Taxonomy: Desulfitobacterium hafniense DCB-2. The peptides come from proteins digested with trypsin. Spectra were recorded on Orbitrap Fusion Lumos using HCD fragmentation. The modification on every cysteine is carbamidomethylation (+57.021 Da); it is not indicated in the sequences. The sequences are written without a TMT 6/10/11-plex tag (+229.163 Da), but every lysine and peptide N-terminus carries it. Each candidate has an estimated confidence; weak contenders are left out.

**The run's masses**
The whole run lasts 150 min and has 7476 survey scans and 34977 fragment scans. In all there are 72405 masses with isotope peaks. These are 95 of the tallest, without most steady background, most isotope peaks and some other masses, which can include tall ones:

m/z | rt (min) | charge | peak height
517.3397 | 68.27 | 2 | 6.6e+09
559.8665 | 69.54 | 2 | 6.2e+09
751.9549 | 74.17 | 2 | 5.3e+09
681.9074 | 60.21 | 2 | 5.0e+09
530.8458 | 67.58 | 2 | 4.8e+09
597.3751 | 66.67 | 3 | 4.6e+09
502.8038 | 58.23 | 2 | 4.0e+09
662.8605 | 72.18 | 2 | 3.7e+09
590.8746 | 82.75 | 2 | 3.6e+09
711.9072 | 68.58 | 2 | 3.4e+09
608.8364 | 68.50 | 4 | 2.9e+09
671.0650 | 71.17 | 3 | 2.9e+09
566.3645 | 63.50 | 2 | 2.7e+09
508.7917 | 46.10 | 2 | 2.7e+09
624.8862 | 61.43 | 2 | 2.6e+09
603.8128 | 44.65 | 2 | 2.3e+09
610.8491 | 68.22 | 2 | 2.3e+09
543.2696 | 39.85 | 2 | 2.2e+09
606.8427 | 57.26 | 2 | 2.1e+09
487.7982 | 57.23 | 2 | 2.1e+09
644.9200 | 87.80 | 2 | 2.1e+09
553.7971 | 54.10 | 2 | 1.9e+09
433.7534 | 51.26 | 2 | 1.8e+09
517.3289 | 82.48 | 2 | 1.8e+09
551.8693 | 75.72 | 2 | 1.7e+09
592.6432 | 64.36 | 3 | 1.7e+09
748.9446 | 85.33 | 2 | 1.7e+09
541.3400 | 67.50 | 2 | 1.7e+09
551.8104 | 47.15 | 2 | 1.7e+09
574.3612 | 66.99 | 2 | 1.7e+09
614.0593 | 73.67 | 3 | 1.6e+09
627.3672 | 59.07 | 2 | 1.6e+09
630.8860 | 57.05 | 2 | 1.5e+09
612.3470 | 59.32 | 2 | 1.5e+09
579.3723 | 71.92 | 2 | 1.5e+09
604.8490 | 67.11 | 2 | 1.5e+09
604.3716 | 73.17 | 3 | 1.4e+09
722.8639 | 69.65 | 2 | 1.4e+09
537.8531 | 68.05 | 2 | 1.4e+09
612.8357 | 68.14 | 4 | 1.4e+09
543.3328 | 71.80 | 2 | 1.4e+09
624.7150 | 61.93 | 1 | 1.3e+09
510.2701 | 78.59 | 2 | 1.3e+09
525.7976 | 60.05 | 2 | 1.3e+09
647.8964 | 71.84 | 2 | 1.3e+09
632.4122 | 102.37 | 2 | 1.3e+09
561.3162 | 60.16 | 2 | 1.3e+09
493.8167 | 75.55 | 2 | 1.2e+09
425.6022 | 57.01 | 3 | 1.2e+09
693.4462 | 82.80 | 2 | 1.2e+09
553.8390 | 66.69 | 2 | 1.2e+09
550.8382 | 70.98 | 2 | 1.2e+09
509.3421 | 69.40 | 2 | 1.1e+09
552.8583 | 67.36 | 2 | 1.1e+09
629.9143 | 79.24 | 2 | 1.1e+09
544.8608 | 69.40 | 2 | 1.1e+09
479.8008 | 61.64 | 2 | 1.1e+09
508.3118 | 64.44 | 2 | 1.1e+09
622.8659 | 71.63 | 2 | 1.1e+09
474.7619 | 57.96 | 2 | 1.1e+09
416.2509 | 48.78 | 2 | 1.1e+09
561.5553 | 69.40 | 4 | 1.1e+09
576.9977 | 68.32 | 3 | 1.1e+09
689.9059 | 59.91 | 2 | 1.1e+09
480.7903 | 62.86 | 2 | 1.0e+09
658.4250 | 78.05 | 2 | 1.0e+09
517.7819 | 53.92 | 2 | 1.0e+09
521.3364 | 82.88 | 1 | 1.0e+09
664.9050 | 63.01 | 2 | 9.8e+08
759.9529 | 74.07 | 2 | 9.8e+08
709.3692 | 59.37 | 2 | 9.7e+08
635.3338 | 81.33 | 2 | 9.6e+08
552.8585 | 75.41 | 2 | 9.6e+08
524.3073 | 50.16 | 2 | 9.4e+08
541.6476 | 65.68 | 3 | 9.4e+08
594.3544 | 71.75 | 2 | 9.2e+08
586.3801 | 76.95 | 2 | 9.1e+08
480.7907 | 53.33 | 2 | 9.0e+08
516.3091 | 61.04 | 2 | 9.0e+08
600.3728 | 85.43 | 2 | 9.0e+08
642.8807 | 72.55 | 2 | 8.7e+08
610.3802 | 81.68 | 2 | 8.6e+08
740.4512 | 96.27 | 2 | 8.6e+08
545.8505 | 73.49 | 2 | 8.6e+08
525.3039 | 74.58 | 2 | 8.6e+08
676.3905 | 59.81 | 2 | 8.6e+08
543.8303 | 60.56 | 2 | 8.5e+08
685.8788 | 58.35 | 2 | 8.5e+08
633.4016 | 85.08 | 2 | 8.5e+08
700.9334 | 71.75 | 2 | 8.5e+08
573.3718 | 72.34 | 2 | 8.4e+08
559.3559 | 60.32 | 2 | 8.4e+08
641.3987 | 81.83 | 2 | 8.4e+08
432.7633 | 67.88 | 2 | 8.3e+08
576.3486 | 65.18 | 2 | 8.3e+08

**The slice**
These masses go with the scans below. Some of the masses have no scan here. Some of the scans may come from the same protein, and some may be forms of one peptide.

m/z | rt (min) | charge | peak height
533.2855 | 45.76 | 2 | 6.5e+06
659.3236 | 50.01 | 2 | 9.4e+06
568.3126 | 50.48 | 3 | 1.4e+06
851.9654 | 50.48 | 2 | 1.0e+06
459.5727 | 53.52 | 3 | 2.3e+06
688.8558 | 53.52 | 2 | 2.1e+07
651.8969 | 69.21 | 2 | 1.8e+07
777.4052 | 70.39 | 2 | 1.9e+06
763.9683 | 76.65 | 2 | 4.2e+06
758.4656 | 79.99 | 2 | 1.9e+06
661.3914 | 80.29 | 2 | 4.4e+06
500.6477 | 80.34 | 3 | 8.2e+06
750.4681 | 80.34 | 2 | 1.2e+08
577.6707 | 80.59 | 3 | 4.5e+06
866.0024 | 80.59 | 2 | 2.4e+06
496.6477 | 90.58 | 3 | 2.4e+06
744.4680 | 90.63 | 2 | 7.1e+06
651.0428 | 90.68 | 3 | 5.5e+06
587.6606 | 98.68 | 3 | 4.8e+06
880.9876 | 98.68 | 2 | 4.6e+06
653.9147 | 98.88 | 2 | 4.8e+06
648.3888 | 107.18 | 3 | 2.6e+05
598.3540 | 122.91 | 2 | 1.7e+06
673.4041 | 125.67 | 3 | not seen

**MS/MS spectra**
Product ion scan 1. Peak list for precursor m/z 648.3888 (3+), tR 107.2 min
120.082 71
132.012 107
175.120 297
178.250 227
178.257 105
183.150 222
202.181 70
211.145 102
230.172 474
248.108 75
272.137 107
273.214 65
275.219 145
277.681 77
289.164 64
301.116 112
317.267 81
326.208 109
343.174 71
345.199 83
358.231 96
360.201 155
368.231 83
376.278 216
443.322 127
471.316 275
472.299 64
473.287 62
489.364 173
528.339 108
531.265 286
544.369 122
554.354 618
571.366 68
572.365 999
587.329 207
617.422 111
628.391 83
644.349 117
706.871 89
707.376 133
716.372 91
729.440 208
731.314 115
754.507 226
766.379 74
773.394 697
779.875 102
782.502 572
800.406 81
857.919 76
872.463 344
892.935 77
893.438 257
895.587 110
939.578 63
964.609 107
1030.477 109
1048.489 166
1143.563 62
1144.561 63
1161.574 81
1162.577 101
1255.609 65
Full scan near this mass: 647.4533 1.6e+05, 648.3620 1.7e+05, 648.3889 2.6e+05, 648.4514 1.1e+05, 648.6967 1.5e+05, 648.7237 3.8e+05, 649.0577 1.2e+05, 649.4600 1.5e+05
Assignments: 376.278: y1, 489.364: y2, 617.422: y3, 472.299: b2, 571.366: b3, 628.391: b4, 729.440: b5, 939.578: b7, 230.172: whole tag
First choice: LEVGTPLNCLQLK (prob. 0.90)

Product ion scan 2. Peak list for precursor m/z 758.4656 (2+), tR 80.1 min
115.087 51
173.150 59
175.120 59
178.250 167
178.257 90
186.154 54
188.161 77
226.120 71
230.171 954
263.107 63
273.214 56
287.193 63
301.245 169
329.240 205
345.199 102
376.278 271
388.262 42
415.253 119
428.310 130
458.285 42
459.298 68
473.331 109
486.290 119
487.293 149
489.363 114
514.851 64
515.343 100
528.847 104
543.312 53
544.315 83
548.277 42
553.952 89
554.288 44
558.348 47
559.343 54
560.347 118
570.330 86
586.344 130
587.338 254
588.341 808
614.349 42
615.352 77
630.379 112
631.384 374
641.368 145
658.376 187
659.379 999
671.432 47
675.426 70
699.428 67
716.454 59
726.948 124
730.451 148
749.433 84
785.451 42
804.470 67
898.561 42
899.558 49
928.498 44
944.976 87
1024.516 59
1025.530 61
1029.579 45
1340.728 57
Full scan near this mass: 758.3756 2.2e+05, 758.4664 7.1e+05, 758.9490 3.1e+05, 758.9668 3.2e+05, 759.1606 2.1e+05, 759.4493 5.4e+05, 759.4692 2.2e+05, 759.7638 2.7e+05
Assignments: 376.278: y1, 489.363: y2, 329.240: b1, 428.310: b2, 515.343: b3, 928.498: b7, 301.245: a1, 230.171: whole tag
First choice: VVSP[Oxidation]EGNVLK (prob. 0.35)

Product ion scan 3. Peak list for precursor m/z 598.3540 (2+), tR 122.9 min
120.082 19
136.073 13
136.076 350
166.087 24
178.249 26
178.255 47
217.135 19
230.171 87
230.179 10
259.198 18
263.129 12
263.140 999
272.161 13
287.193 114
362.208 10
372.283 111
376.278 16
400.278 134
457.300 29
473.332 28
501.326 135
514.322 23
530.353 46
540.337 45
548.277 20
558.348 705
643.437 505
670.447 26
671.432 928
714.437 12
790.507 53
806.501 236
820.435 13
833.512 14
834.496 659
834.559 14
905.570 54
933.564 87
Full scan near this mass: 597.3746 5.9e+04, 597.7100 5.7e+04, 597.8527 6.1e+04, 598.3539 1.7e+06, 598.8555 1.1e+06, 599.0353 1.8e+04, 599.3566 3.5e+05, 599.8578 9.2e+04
Assignments: 166.087: y1, 263.140: y2, 362.208: y3, 287.193: b1, 400.278: b2, 501.326: b3, 558.348: b4, 671.432: b5, 834.496: b6, 933.564: b7, 540.337: b4-H2O, 259.198: a1, 372.283: a2, 473.332: a3, 530.353: a4, 643.437: a5, 806.501: a6, 905.570: a7, 272.161: internal ITG, 120.082: imm F, 136.076: imm Y, 230.171: whole tag
First choice: GITGIYVPF (prob. 0.99)

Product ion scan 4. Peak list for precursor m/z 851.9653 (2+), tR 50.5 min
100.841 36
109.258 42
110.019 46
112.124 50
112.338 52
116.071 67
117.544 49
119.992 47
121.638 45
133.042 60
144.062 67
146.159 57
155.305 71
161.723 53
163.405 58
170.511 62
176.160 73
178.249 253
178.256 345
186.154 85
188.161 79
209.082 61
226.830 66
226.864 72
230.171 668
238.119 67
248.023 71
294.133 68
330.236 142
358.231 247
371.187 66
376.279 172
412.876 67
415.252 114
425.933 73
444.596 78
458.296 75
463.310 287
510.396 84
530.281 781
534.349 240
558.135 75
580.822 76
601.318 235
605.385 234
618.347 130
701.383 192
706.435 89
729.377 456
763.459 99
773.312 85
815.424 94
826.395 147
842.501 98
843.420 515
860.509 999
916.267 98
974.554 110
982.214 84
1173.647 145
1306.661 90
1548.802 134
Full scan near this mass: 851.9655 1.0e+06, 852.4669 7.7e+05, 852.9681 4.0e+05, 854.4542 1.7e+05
Assignments: 376.279: y1, 463.310: y2, 534.349: y3, 605.385: y4, 706.435: y5, 763.459: y6, 860.509: y7, 974.554: y8, 1173.647: y10, 358.231: b1, 415.252: b2, 530.281: b3, 601.318: b4, 729.377: b5, 843.420: b6, 842.501: y7-H2O, 826.395: b6-NH3, 330.236: a1, 701.383: a5, 815.424: a6, 230.171: whole tag
First choice: QGDAQNPGTAASK (prob. 0.99)

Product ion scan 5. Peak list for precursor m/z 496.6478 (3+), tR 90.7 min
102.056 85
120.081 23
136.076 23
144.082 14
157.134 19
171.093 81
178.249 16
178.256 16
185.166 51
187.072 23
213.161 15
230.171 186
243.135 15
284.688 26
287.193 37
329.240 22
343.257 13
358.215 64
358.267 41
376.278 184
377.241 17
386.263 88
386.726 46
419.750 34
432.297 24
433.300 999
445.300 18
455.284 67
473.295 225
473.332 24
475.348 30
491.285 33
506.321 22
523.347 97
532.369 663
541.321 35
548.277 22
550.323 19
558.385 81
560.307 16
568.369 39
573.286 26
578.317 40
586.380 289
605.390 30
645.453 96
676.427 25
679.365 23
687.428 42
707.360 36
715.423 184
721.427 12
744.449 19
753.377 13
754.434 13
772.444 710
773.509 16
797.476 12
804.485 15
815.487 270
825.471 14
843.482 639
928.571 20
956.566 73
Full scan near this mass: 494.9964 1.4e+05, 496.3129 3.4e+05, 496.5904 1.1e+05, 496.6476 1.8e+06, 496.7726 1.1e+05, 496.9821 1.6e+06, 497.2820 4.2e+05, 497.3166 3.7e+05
Assignments: 376.278: y1, 433.300: y2, 532.369: y3, 645.453: y4, 773.509: y6, 287.193: b1, 386.263: b2, 473.295: b3, 586.380: b4, 715.423: b5, 772.444: b6, 843.482: b7, 956.566: b8, 455.284: b3-H2O, 568.369: b4-H2O, 754.434: b6-H2O, 825.471: b7-H2O, 358.267: a2, 445.300: a3, 558.385: a4, 687.428: a5, 744.449: a6, 815.487: a7, 928.571: a8, 185.166: internal IV-CO, 187.072: internal EG, 213.161: internal IV, 243.135: internal LE, 102.056: imm E, 230.171: whole tag
First choice: GVSLEGAIVGK (prob. 0.99)

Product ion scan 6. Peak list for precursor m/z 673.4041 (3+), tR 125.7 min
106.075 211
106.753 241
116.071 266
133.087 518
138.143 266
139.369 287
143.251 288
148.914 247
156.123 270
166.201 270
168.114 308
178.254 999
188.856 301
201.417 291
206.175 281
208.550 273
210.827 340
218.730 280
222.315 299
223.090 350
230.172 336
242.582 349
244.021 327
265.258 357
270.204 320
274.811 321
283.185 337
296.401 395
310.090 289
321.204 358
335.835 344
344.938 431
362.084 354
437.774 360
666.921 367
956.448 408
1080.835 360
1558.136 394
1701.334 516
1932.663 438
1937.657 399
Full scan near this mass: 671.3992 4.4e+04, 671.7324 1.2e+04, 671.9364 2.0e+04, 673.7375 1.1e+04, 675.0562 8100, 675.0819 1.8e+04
Assignments: nothing assigned
First choice: unknown

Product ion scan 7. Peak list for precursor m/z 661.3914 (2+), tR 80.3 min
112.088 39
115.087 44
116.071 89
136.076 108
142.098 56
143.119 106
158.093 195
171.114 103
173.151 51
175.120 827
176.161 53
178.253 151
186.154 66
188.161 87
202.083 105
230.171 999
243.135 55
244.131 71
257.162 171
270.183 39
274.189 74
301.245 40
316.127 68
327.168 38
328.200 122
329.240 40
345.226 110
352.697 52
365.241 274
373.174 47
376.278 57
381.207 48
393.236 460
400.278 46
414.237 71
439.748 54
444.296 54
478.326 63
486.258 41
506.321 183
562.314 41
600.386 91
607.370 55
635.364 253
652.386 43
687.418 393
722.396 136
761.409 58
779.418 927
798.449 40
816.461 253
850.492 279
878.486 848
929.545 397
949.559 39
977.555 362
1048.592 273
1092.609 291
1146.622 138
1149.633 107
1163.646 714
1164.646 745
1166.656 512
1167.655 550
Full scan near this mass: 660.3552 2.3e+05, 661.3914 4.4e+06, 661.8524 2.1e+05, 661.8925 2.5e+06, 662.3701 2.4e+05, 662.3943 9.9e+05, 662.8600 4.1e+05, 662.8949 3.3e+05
Assignments: 175.120: y1, 274.189: y2, 345.226: y3, 444.296: y4, 600.386: y6, 687.418: y7, 816.461: y8, 929.545: y9, 393.236: b1, 506.321: b2, 635.364: b3, 722.396: b4, 779.418: b5, 878.486: b6, 977.555: b7, 1048.592: b8, 158.093: y1-NH3, 257.162: y2-NH3, 328.200: y3-NH3, 798.449: y8-H2O, 761.409: b5-H2O, 365.241: a1, 478.326: a2, 607.370: a3, 850.492: a6, 949.559: a7, 652.386: precursor-H2O++, 143.119: internal VA-CO, 171.114: internal VA, 243.135: internal LE, 244.131: internal SGV, 270.183: internal VVA, 373.174: internal ESGV, 112.088: imm R-NH3, 136.076: imm Y, 230.171: whole tag
First choice: YLESGVVAVR (prob. 0.99)

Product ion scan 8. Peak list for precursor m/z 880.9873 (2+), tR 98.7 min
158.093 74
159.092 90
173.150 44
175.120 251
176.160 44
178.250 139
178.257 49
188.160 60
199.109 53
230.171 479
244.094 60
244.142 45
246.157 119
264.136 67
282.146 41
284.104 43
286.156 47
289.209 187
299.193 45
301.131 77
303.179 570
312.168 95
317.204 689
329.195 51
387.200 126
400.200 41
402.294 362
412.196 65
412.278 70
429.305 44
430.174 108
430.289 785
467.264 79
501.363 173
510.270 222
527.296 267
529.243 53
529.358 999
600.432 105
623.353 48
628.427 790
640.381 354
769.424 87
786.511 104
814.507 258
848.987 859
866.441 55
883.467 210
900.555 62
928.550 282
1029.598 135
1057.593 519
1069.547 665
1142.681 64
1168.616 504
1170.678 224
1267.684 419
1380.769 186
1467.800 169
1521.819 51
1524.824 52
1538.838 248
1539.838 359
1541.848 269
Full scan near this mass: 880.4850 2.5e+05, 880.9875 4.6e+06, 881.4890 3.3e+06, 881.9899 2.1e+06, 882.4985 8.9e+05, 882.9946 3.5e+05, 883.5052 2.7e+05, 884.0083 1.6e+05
Assignments: 175.120: y1, 246.157: y2, 317.204: b1, 430.289: b2, 529.358: b3, 628.427: b4, 814.507: b5, 928.550: b6, 1057.593: b7, 1170.678: b8, 158.093: y1-NH3, 329.195: y3-CH4SO, 527.296: y5-CH4SO, 640.381: y6-CH4SO, 769.424: y7-CH4SO, 883.467: y8-CH4SO, 1069.547: y9-CH4SO, 1168.616: y10-CH4SO, 1267.684: y11-CH4SO, 1380.769: y12-CH4SO, 412.278: b2-H2O, 289.209: a1, 402.294: a2, 501.363: a3, 600.432: a4, 786.511: a5, 900.555: a6, 1029.598: a7, 1142.681: a8, 848.987: precursor-CH4SO++, 199.109: internal PT, 244.094: internal NE, 286.156: internal VW, 301.131: internal WN, 400.200: internal VWN, 430.174: internal WNE, 529.243: internal VWNE, 159.092: imm W, 230.171: whole tag
First choice: SIVVWNELPTM[Oxidation]AR (prob. 0.90) / SIVVWNELP[Oxidation]TMAR (prob. 0.10)

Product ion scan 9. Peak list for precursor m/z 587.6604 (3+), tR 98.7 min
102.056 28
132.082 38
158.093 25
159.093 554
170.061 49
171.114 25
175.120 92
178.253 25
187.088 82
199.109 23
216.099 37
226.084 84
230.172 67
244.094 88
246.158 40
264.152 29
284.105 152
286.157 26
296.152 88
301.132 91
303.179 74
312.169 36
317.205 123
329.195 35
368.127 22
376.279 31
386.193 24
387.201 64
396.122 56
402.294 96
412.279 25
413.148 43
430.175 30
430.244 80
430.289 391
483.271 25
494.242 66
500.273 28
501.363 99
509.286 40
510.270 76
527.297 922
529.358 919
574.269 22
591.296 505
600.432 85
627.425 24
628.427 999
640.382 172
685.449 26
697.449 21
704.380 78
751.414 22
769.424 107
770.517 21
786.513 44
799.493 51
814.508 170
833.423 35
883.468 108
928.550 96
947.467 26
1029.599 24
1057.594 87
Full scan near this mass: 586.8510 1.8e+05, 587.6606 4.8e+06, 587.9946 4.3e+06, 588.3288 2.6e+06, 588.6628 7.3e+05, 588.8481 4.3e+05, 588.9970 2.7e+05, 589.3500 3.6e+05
Same neutral mass as scan 8, in a different charge state and at about the same time. The peaks in common include that scan's b2, b3, b4, b5, b6, b7, y1 and y2.
Assignments: 175.120: y1, 246.158: y2, 494.242: y4, 591.296: y5, 296.152: y5++, 704.380: y6, 833.423: y7, 947.467: y8, 317.205: b1, 430.289: b2, 529.358: b3, 628.427: b4, 814.508: b5, 928.550: b6, 1057.594: b7, 158.093: y1-NH3, 329.195: y3-CH4SO, 430.244: y4-CH4SO, 527.297: y5-CH4SO, 574.269: y5-NH3, 264.152: y5-CH4SO++, 640.382: y6-CH4SO, 769.424: y7-CH4SO, 883.468: y8-CH4SO, 412.279: b2-H2O, 402.294: a2, 501.363: a3, 600.432: a4, 786.513: a5, 1029.599: a7, 171.114: internal PT-CO, 199.109: internal PT, 216.099: internal NE-CO, 226.084: internal NE-H2O, 244.094: internal NE, 286.157: internal VW, 301.132: internal WN, 430.175: internal WNE, 102.056: imm E, 159.093: imm W, 230.172: whole tag
First choice: SIVVWNELPTM[Oxidation]AR (prob. 0.99)

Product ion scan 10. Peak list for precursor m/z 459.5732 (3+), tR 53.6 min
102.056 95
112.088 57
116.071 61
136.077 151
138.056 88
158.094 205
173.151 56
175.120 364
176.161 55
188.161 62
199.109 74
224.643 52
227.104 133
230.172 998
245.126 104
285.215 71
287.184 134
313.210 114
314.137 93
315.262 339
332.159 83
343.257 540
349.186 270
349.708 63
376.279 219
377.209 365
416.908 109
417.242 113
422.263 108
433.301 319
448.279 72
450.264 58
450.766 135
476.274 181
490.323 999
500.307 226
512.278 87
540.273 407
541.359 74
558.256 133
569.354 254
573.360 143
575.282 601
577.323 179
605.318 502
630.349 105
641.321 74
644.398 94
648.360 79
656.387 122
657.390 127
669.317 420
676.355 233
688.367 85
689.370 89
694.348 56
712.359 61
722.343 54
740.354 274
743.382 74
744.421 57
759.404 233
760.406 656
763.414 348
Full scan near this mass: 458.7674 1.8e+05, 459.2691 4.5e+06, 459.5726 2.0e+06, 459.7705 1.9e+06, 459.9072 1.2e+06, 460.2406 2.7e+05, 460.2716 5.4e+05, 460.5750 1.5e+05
Assignments: 376.279: y1, 433.301: y2, 490.323: y3, 377.209: b1, 540.273: b2, 669.317: b3, 740.354: b4, 573.360: y4-CH4SO, 644.398: y5-CH4SO, 476.274: b2-CH4SO, 605.318: b3-CH4SO, 676.355: b4-CH4SO, 722.343: b4-H2O, 512.278: a2, 641.321: a3, 712.359: a4, 102.056: imm E, 136.077: imm Y, 230.172: whole tag
First choice: M[Oxidation]YEAM[Oxidation]GGK (prob. 0.99)

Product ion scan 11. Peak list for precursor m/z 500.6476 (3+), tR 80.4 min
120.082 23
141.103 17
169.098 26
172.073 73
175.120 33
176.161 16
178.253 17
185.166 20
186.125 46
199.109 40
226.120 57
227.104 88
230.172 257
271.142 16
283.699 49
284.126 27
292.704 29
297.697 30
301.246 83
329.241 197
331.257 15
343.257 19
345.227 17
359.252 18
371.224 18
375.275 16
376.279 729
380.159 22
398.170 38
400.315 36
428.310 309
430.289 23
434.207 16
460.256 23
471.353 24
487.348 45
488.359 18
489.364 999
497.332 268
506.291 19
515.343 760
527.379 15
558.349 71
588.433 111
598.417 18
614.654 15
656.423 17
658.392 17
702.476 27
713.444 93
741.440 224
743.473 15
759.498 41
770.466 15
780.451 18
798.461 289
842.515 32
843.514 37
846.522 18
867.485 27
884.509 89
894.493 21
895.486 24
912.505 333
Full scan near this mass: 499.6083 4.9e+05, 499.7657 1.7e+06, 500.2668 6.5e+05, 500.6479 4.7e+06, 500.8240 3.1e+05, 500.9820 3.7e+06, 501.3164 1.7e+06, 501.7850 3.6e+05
Assignments: 376.279: y1, 489.364: y2, 588.433: y3, 702.476: y4, 759.498: y5, 329.241: b1, 428.310: b2, 515.343: b3, 741.440: b5, 798.461: b6, 912.505: b7, 359.252: y1-NH3, 471.353: y2-H2O, 497.332: b3-H2O, 780.451: b6-H2O, 894.493: b7-H2O, 895.486: b7-NH3, 301.246: a1, 400.315: a2, 487.348: a3, 713.444: a5, 770.466: a6, 884.509: a7, 172.073: internal GN, 199.109: internal PE-CO, 227.104: internal PE, 271.142: internal GNV, 284.126: internal PEG, 398.170: internal PEGN, 230.172: whole tag
First choice: VVSPEGNVLK (prob. 0.99)

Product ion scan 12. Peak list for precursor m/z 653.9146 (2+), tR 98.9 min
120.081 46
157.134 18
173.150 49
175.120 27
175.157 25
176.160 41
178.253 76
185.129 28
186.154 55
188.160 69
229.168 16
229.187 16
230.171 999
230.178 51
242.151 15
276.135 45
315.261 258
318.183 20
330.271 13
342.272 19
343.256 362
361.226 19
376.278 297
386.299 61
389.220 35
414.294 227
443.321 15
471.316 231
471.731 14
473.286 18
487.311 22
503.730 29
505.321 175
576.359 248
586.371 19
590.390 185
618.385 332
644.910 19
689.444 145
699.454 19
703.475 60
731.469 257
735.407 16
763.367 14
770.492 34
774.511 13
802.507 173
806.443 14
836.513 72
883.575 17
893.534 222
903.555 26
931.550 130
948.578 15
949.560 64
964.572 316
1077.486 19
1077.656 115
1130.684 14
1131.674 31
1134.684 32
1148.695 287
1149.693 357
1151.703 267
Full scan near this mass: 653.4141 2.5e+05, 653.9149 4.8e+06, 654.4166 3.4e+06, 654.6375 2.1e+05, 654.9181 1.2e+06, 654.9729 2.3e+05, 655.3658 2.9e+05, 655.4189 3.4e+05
Assignments: 376.278: y1, 505.321: y2, 576.359: y3, 689.444: y4, 836.513: y5, 893.534: y6, 964.572: y7, 343.256: b1, 414.294: b2, 471.316: b3, 618.385: b4, 731.469: b5, 802.507: b6, 931.550: b7, 487.311: y2-H2O, 315.261: a1, 386.299: a2, 443.321: a3, 590.390: a4, 703.475: a5, 774.511: a6, 903.555: a7, 644.910: precursor-H2O++, 157.134: internal LA-CO, 185.129: internal LA, 276.135: internal AGF, 318.183: internal GFL, 389.220: internal AGFL, 120.081: imm F, 230.171: whole tag
First choice: LAGFLAEK (prob. 0.99)

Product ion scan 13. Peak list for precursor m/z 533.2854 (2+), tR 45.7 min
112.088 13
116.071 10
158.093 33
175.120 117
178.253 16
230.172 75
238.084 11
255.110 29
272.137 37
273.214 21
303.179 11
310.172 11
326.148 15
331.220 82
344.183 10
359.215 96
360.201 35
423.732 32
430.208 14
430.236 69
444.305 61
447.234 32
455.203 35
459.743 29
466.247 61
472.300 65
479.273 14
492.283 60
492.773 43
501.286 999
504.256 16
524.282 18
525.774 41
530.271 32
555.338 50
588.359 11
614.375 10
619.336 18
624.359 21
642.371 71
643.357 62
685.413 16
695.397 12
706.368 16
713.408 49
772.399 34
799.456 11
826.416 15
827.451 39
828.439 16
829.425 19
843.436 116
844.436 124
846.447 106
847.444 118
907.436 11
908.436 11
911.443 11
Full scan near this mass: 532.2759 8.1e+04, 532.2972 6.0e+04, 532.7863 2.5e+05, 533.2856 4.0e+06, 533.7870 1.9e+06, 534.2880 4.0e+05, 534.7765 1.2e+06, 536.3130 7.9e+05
Assignments: 175.120: y1, 360.201: y3, 447.234: y4, 359.215: b1, 472.300: b2, 619.336: b3, 706.368: b4, 158.093: y1-NH3, 272.137: y2-NH3, 430.208: y4-NH3, 530.271: y5-CH4SO, 643.357: y6-CH4SO, 555.338: b3-CH4SO, 642.371: b4-CH4SO, 713.408: b5-CH4SO, 827.451: b6-CH4SO, 331.220: a1, 444.305: a2, 501.286: precursor-CH4SO++, 524.282: precursor-H2O++, 112.088: imm R-NH3, 230.172: whole tag
First choice: ELM[Oxidation]SANR (prob. 0.99)

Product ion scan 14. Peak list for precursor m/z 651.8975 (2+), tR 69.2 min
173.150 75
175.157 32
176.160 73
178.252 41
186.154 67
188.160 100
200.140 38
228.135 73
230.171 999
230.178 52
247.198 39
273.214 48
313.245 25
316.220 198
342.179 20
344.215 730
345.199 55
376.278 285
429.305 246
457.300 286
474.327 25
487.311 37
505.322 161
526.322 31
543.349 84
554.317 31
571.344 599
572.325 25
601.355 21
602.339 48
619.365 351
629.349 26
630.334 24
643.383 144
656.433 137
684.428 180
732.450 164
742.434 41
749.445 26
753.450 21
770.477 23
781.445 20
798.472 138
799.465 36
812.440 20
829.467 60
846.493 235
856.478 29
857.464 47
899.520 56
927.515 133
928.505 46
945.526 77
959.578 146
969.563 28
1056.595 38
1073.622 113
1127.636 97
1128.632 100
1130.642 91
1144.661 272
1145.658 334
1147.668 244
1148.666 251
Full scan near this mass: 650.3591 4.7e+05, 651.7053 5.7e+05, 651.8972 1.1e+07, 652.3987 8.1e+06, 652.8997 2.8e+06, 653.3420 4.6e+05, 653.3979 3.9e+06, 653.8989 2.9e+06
Assignments: 376.278: y1, 505.322: y2, 619.365: y3, 732.450: y4, 846.493: y5, 959.578: y6, 344.215: b1, 457.300: b2, 571.344: b3, 684.428: b4, 798.472: b5, 927.515: b6, 487.311: y2-H2O, 601.355: y3-H2O, 602.339: y3-NH3, 829.467: y5-NH3, 554.317: b3-NH3, 781.445: b5-NH3, 316.220: a1, 429.305: a2, 543.349: a3, 656.433: a4, 770.477: a5, 899.520: a6, 643.383: precursor-NH3++, 200.140: internal IN-CO, 228.135: internal IN, 342.179: internal NIN, 230.171: whole tag
First choice: NININEK (prob. 0.99)

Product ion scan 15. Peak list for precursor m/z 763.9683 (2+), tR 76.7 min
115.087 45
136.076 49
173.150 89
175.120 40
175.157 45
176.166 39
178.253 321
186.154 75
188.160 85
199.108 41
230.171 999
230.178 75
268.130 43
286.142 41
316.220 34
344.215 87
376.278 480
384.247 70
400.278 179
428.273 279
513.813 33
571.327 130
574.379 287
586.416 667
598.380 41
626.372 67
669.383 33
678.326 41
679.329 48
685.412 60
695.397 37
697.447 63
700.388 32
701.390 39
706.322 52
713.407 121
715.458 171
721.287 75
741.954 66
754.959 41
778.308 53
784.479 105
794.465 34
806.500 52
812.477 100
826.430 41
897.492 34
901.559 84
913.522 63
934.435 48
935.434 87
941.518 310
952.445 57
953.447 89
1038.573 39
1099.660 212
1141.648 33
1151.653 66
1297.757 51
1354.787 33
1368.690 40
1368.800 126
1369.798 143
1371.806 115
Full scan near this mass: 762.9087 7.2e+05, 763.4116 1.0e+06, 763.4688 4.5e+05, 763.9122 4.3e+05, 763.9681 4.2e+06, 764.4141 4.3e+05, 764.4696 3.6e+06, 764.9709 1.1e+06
Assignments: 376.278: y1, 586.416: y3, 715.458: y4, 901.559: y6, 1099.660: y8, 428.273: b2, 626.372: b4, 713.407: b5, 812.477: b6, 941.518: b7, 1038.573: b8, 1151.653: b9, 697.447: y4-H2O, 695.397: b5-H2O, 794.465: b6-H2O, 400.278: a2, 598.380: a4, 685.412: a5, 784.479: a6, 913.522: a7, 754.959: precursor-H2O++, 199.108: internal TP, 268.130: internal PTS-H2O, 286.142: internal PTS, 230.171: whole tag
First choice: PTPTSVEPIK (prob. 0.99)

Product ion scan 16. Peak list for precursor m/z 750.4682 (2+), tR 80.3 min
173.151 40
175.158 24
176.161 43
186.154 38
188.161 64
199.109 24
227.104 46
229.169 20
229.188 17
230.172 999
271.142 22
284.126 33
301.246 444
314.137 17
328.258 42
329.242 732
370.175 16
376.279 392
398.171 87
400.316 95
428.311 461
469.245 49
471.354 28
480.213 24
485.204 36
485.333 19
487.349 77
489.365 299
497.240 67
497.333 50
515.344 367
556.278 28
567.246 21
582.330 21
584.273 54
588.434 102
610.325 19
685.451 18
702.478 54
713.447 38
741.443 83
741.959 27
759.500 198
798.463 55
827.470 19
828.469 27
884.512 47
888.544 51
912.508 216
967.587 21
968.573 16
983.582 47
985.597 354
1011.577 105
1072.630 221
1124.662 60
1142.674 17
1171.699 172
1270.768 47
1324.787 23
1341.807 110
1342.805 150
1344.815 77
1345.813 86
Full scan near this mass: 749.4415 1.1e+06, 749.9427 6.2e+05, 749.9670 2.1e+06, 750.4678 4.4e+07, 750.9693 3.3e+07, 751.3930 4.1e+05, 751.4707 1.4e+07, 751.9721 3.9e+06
The same neutral mass as scan 11, at another charge and at about the same time. The peaks in common include scan 11's b5, b6, b7, y1, y2, y3, y4 and y5.
Assignments: 376.279: y1, 489.365: y2, 588.434: y3, 702.478: y4, 759.500: y5, 888.544: y6, 985.597: y7, 1072.630: y8, 1171.699: y9, 329.242: b1, 428.311: b2, 515.344: b3, 741.443: b5, 798.463: b6, 912.508: b7, 1011.577: b8, 1124.662: b9, 471.354: y2-H2O, 685.451: y4-NH3, 967.587: y7-H2O, 968.573: y7-NH3, 497.333: b3-H2O, 301.246: a1, 400.316: a2, 487.349: a3, 713.447: a5, 884.512: a7, 983.582: a8, 741.959: precursor-NH3++, 199.109: internal PE-CO, 227.104: internal PE, 271.142: internal GNV, 284.126: internal PEG, 314.137: internal SPE, 398.171: internal PEGN, 497.240: internal PEGNV, 610.325: internal PEGNVL, 230.172: whole tag
First choice: VVSPEGNVLK (prob. 0.99)

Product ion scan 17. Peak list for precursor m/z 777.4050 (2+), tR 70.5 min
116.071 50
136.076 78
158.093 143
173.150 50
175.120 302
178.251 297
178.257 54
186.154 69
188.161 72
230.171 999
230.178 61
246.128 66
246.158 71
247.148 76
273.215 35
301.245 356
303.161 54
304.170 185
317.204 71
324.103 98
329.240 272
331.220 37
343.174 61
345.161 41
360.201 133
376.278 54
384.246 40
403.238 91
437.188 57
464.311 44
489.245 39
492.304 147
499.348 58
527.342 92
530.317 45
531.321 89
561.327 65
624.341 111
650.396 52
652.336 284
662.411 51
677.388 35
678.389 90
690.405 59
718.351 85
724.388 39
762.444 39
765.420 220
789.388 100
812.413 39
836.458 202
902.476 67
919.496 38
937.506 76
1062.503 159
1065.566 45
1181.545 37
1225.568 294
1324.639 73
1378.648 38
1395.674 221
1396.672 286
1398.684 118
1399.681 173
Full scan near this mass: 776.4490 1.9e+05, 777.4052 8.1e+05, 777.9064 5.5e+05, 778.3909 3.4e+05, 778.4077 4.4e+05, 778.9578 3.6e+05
Assignments: 175.120: y1, 246.158: y2, 360.201: y3, 489.245: y4, 718.351: y6, 789.388: y7, 902.476: y8, 1062.503: y9, 1225.568: y10, 329.240: b1, 492.304: b2, 652.336: b3, 765.420: b4, 836.458: b5, 937.506: b6, 1065.566: b7, 158.093: y1-NH3, 343.174: y3-NH3, 919.496: b6-H2O, 301.245: a1, 464.311: a2, 624.341: a3, 324.103: internal YC, 345.161: internal CLA, 437.188: internal YCL, 136.076: imm Y, 230.171: whole tag
First choice: VYCLATQENAR (prob. 0.99)

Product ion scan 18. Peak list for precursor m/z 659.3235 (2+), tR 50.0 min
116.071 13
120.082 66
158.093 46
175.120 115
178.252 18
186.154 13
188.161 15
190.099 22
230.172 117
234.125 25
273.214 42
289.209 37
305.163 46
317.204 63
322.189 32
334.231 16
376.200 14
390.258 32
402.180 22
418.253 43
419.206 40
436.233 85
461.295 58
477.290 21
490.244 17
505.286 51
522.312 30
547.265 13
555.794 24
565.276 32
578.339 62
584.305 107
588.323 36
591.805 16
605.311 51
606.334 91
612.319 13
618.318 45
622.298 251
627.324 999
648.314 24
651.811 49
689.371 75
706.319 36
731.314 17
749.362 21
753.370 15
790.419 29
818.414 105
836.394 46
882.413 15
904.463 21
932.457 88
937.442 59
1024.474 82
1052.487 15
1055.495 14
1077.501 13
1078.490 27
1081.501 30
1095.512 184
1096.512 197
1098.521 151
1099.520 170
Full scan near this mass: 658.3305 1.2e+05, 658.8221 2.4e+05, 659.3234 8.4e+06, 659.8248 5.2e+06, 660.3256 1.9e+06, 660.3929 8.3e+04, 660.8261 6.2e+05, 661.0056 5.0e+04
Assignments: 175.120: y1, 322.189: y2, 436.233: y3, 565.276: y4, 317.204: b1, 418.253: b2, 505.286: b3, 606.334: b4, 753.370: b5, 882.413: b6, 158.093: y1-NH3, 305.163: y2-NH3, 419.206: y3-NH3, 547.265: y4-H2O, 648.314: y5-CH4SO, 749.362: y6-CH4SO, 836.394: y7-CH4SO, 937.442: y8-CH4SO, 588.323: b4-H2O, 689.371: b5-CH4SO, 818.414: b6-CH4SO, 932.457: b7-CH4SO, 289.209: a1, 390.258: a2, 477.290: a3, 578.339: a4, 627.324: precursor-CH4SO++, 120.082: imm F, 230.172: whole tag
First choice: STSTM[Oxidation]ENFR (prob. 0.99)

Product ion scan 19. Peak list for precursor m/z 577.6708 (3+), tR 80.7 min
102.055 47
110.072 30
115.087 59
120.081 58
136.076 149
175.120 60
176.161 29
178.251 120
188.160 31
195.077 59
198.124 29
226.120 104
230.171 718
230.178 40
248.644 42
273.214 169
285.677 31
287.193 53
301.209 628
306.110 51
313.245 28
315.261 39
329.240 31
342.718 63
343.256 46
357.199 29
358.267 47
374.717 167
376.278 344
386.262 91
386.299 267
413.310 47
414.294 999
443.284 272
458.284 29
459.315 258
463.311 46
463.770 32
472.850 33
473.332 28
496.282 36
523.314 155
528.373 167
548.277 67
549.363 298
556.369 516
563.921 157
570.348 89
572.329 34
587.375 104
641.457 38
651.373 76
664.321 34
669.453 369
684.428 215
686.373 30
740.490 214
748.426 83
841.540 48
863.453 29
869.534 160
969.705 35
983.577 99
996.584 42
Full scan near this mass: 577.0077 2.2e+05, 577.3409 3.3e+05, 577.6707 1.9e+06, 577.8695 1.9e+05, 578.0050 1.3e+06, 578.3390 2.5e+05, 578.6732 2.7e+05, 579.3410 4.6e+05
Assignments: 376.278: y1, 523.314: y2, 651.373: y3, 748.426: y4, 374.717: y4++, 287.193: b1, 386.262: b2, 443.284: b3, 556.369: b4, 669.453: b5, 740.490: b6, 869.534: b7, 983.577: b8, 459.315: y2-CH4SO, 587.375: y3-CH4SO, 684.428: y4-CH4SO, 342.718: y4-CH4SO++, 358.267: a2, 528.373: a4, 641.457: a5, 841.540: a7, 102.055: imm E, 230.171: whole tag
First choice: GVGILAENPQM[Oxidation]K (prob. 0.99)

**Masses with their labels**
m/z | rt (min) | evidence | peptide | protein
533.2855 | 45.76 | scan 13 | ELM[Oxidation]SANR | YdjG (B8G038)
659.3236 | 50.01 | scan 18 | STSTM[Oxidation]ENFR | DUF218 domain-containing protein (B8G1S0)
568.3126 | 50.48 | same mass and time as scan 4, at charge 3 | QGDAQNPGTAASK | YdjG (B8G038)
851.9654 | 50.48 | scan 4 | QGDAQNPGTAASK | YdjG (B8G038)
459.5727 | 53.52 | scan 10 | M[Oxidation]YEAM[Oxidation]GGK | LUD domain-containing protein (B8G1M7)
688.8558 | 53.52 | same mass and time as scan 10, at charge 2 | M[Oxidation]YEAM[Oxidation]GGK | LUD domain-containing protein (B8G1M7)
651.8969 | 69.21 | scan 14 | NININEK | YdjG (B8G038)
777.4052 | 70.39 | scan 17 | VYCLATQENAR | Amidohydrolase (B8FYP1)
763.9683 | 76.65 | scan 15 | PTPTSVEPIK | LUD domain-containing protein (B8G1M7)
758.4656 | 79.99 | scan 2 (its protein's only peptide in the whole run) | VVSP[Oxidation]EGNVLK (only a guess) | atpC, if the peptide is right (rests on one peptide)
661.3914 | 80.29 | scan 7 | YLESGVVAVR | Amidohydrolase (B8FYP1)
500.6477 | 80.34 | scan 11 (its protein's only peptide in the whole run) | VVSPEGNVLK | atpC (rests on one peptide)
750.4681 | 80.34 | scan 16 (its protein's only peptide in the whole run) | VVSPEGNVLK | atpC (rests on one peptide)
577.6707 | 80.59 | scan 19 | GVGILAENPQM[Oxidation]K | DUF218 domain-containing protein (B8G1S0)
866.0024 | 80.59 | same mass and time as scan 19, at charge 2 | GVGILAENPQM[Oxidation]K | DUF218 domain-containing protein (B8G1S0)
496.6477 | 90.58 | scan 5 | GVSLEGAIVGK | hisA
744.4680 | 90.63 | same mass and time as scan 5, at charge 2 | GVSLEGAIVGK | hisA
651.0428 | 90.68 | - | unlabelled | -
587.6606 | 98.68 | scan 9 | SIVVWNELPTM[Oxidation]AR | LUD domain-containing protein (B8G1M7)
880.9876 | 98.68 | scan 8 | SIVVWNELPTM[Oxidation]AR (site uncertain) | LUD domain-containing protein (B8G1M7)
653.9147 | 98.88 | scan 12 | LAGFLAEK | YdjG (B8G038)
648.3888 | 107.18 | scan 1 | LEVGTPLNCLQLK | Amidohydrolase (B8FYP1)
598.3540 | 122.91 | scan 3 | GITGIYVPF | YdjG (B8G038)
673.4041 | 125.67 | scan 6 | unlabelled | -

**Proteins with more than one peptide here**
- Scans 1, 7 and 17: 3 peptides of Amidohydrolase (Dhaf_2941, B8FYP1). These scans cover residues 116-125, 356-366 and 376-388 of its 390 residues.
- Scans 3, 4, 12, 13 and 14: 5 peptides of YdjG (Dhaf_3076, B8G038). These scans cover residues 40-52, 134-140, 143-151, 230-237 and 277-283 of its 353 residues.
- Scans 8, 9, 10 and 15: 3 peptides of LUD domain-containing protein (Dhaf_3261, B8G1M7). These scans cover residues 18-27, 48-55 and 84-96 of its 222 residues.
- Scans 18 and 19: 2 peptides of DUF218 domain-containing protein (Dhaf_0376, B8G1S0). These scans cover residues 128-139 and 178-186 of its 258 residues.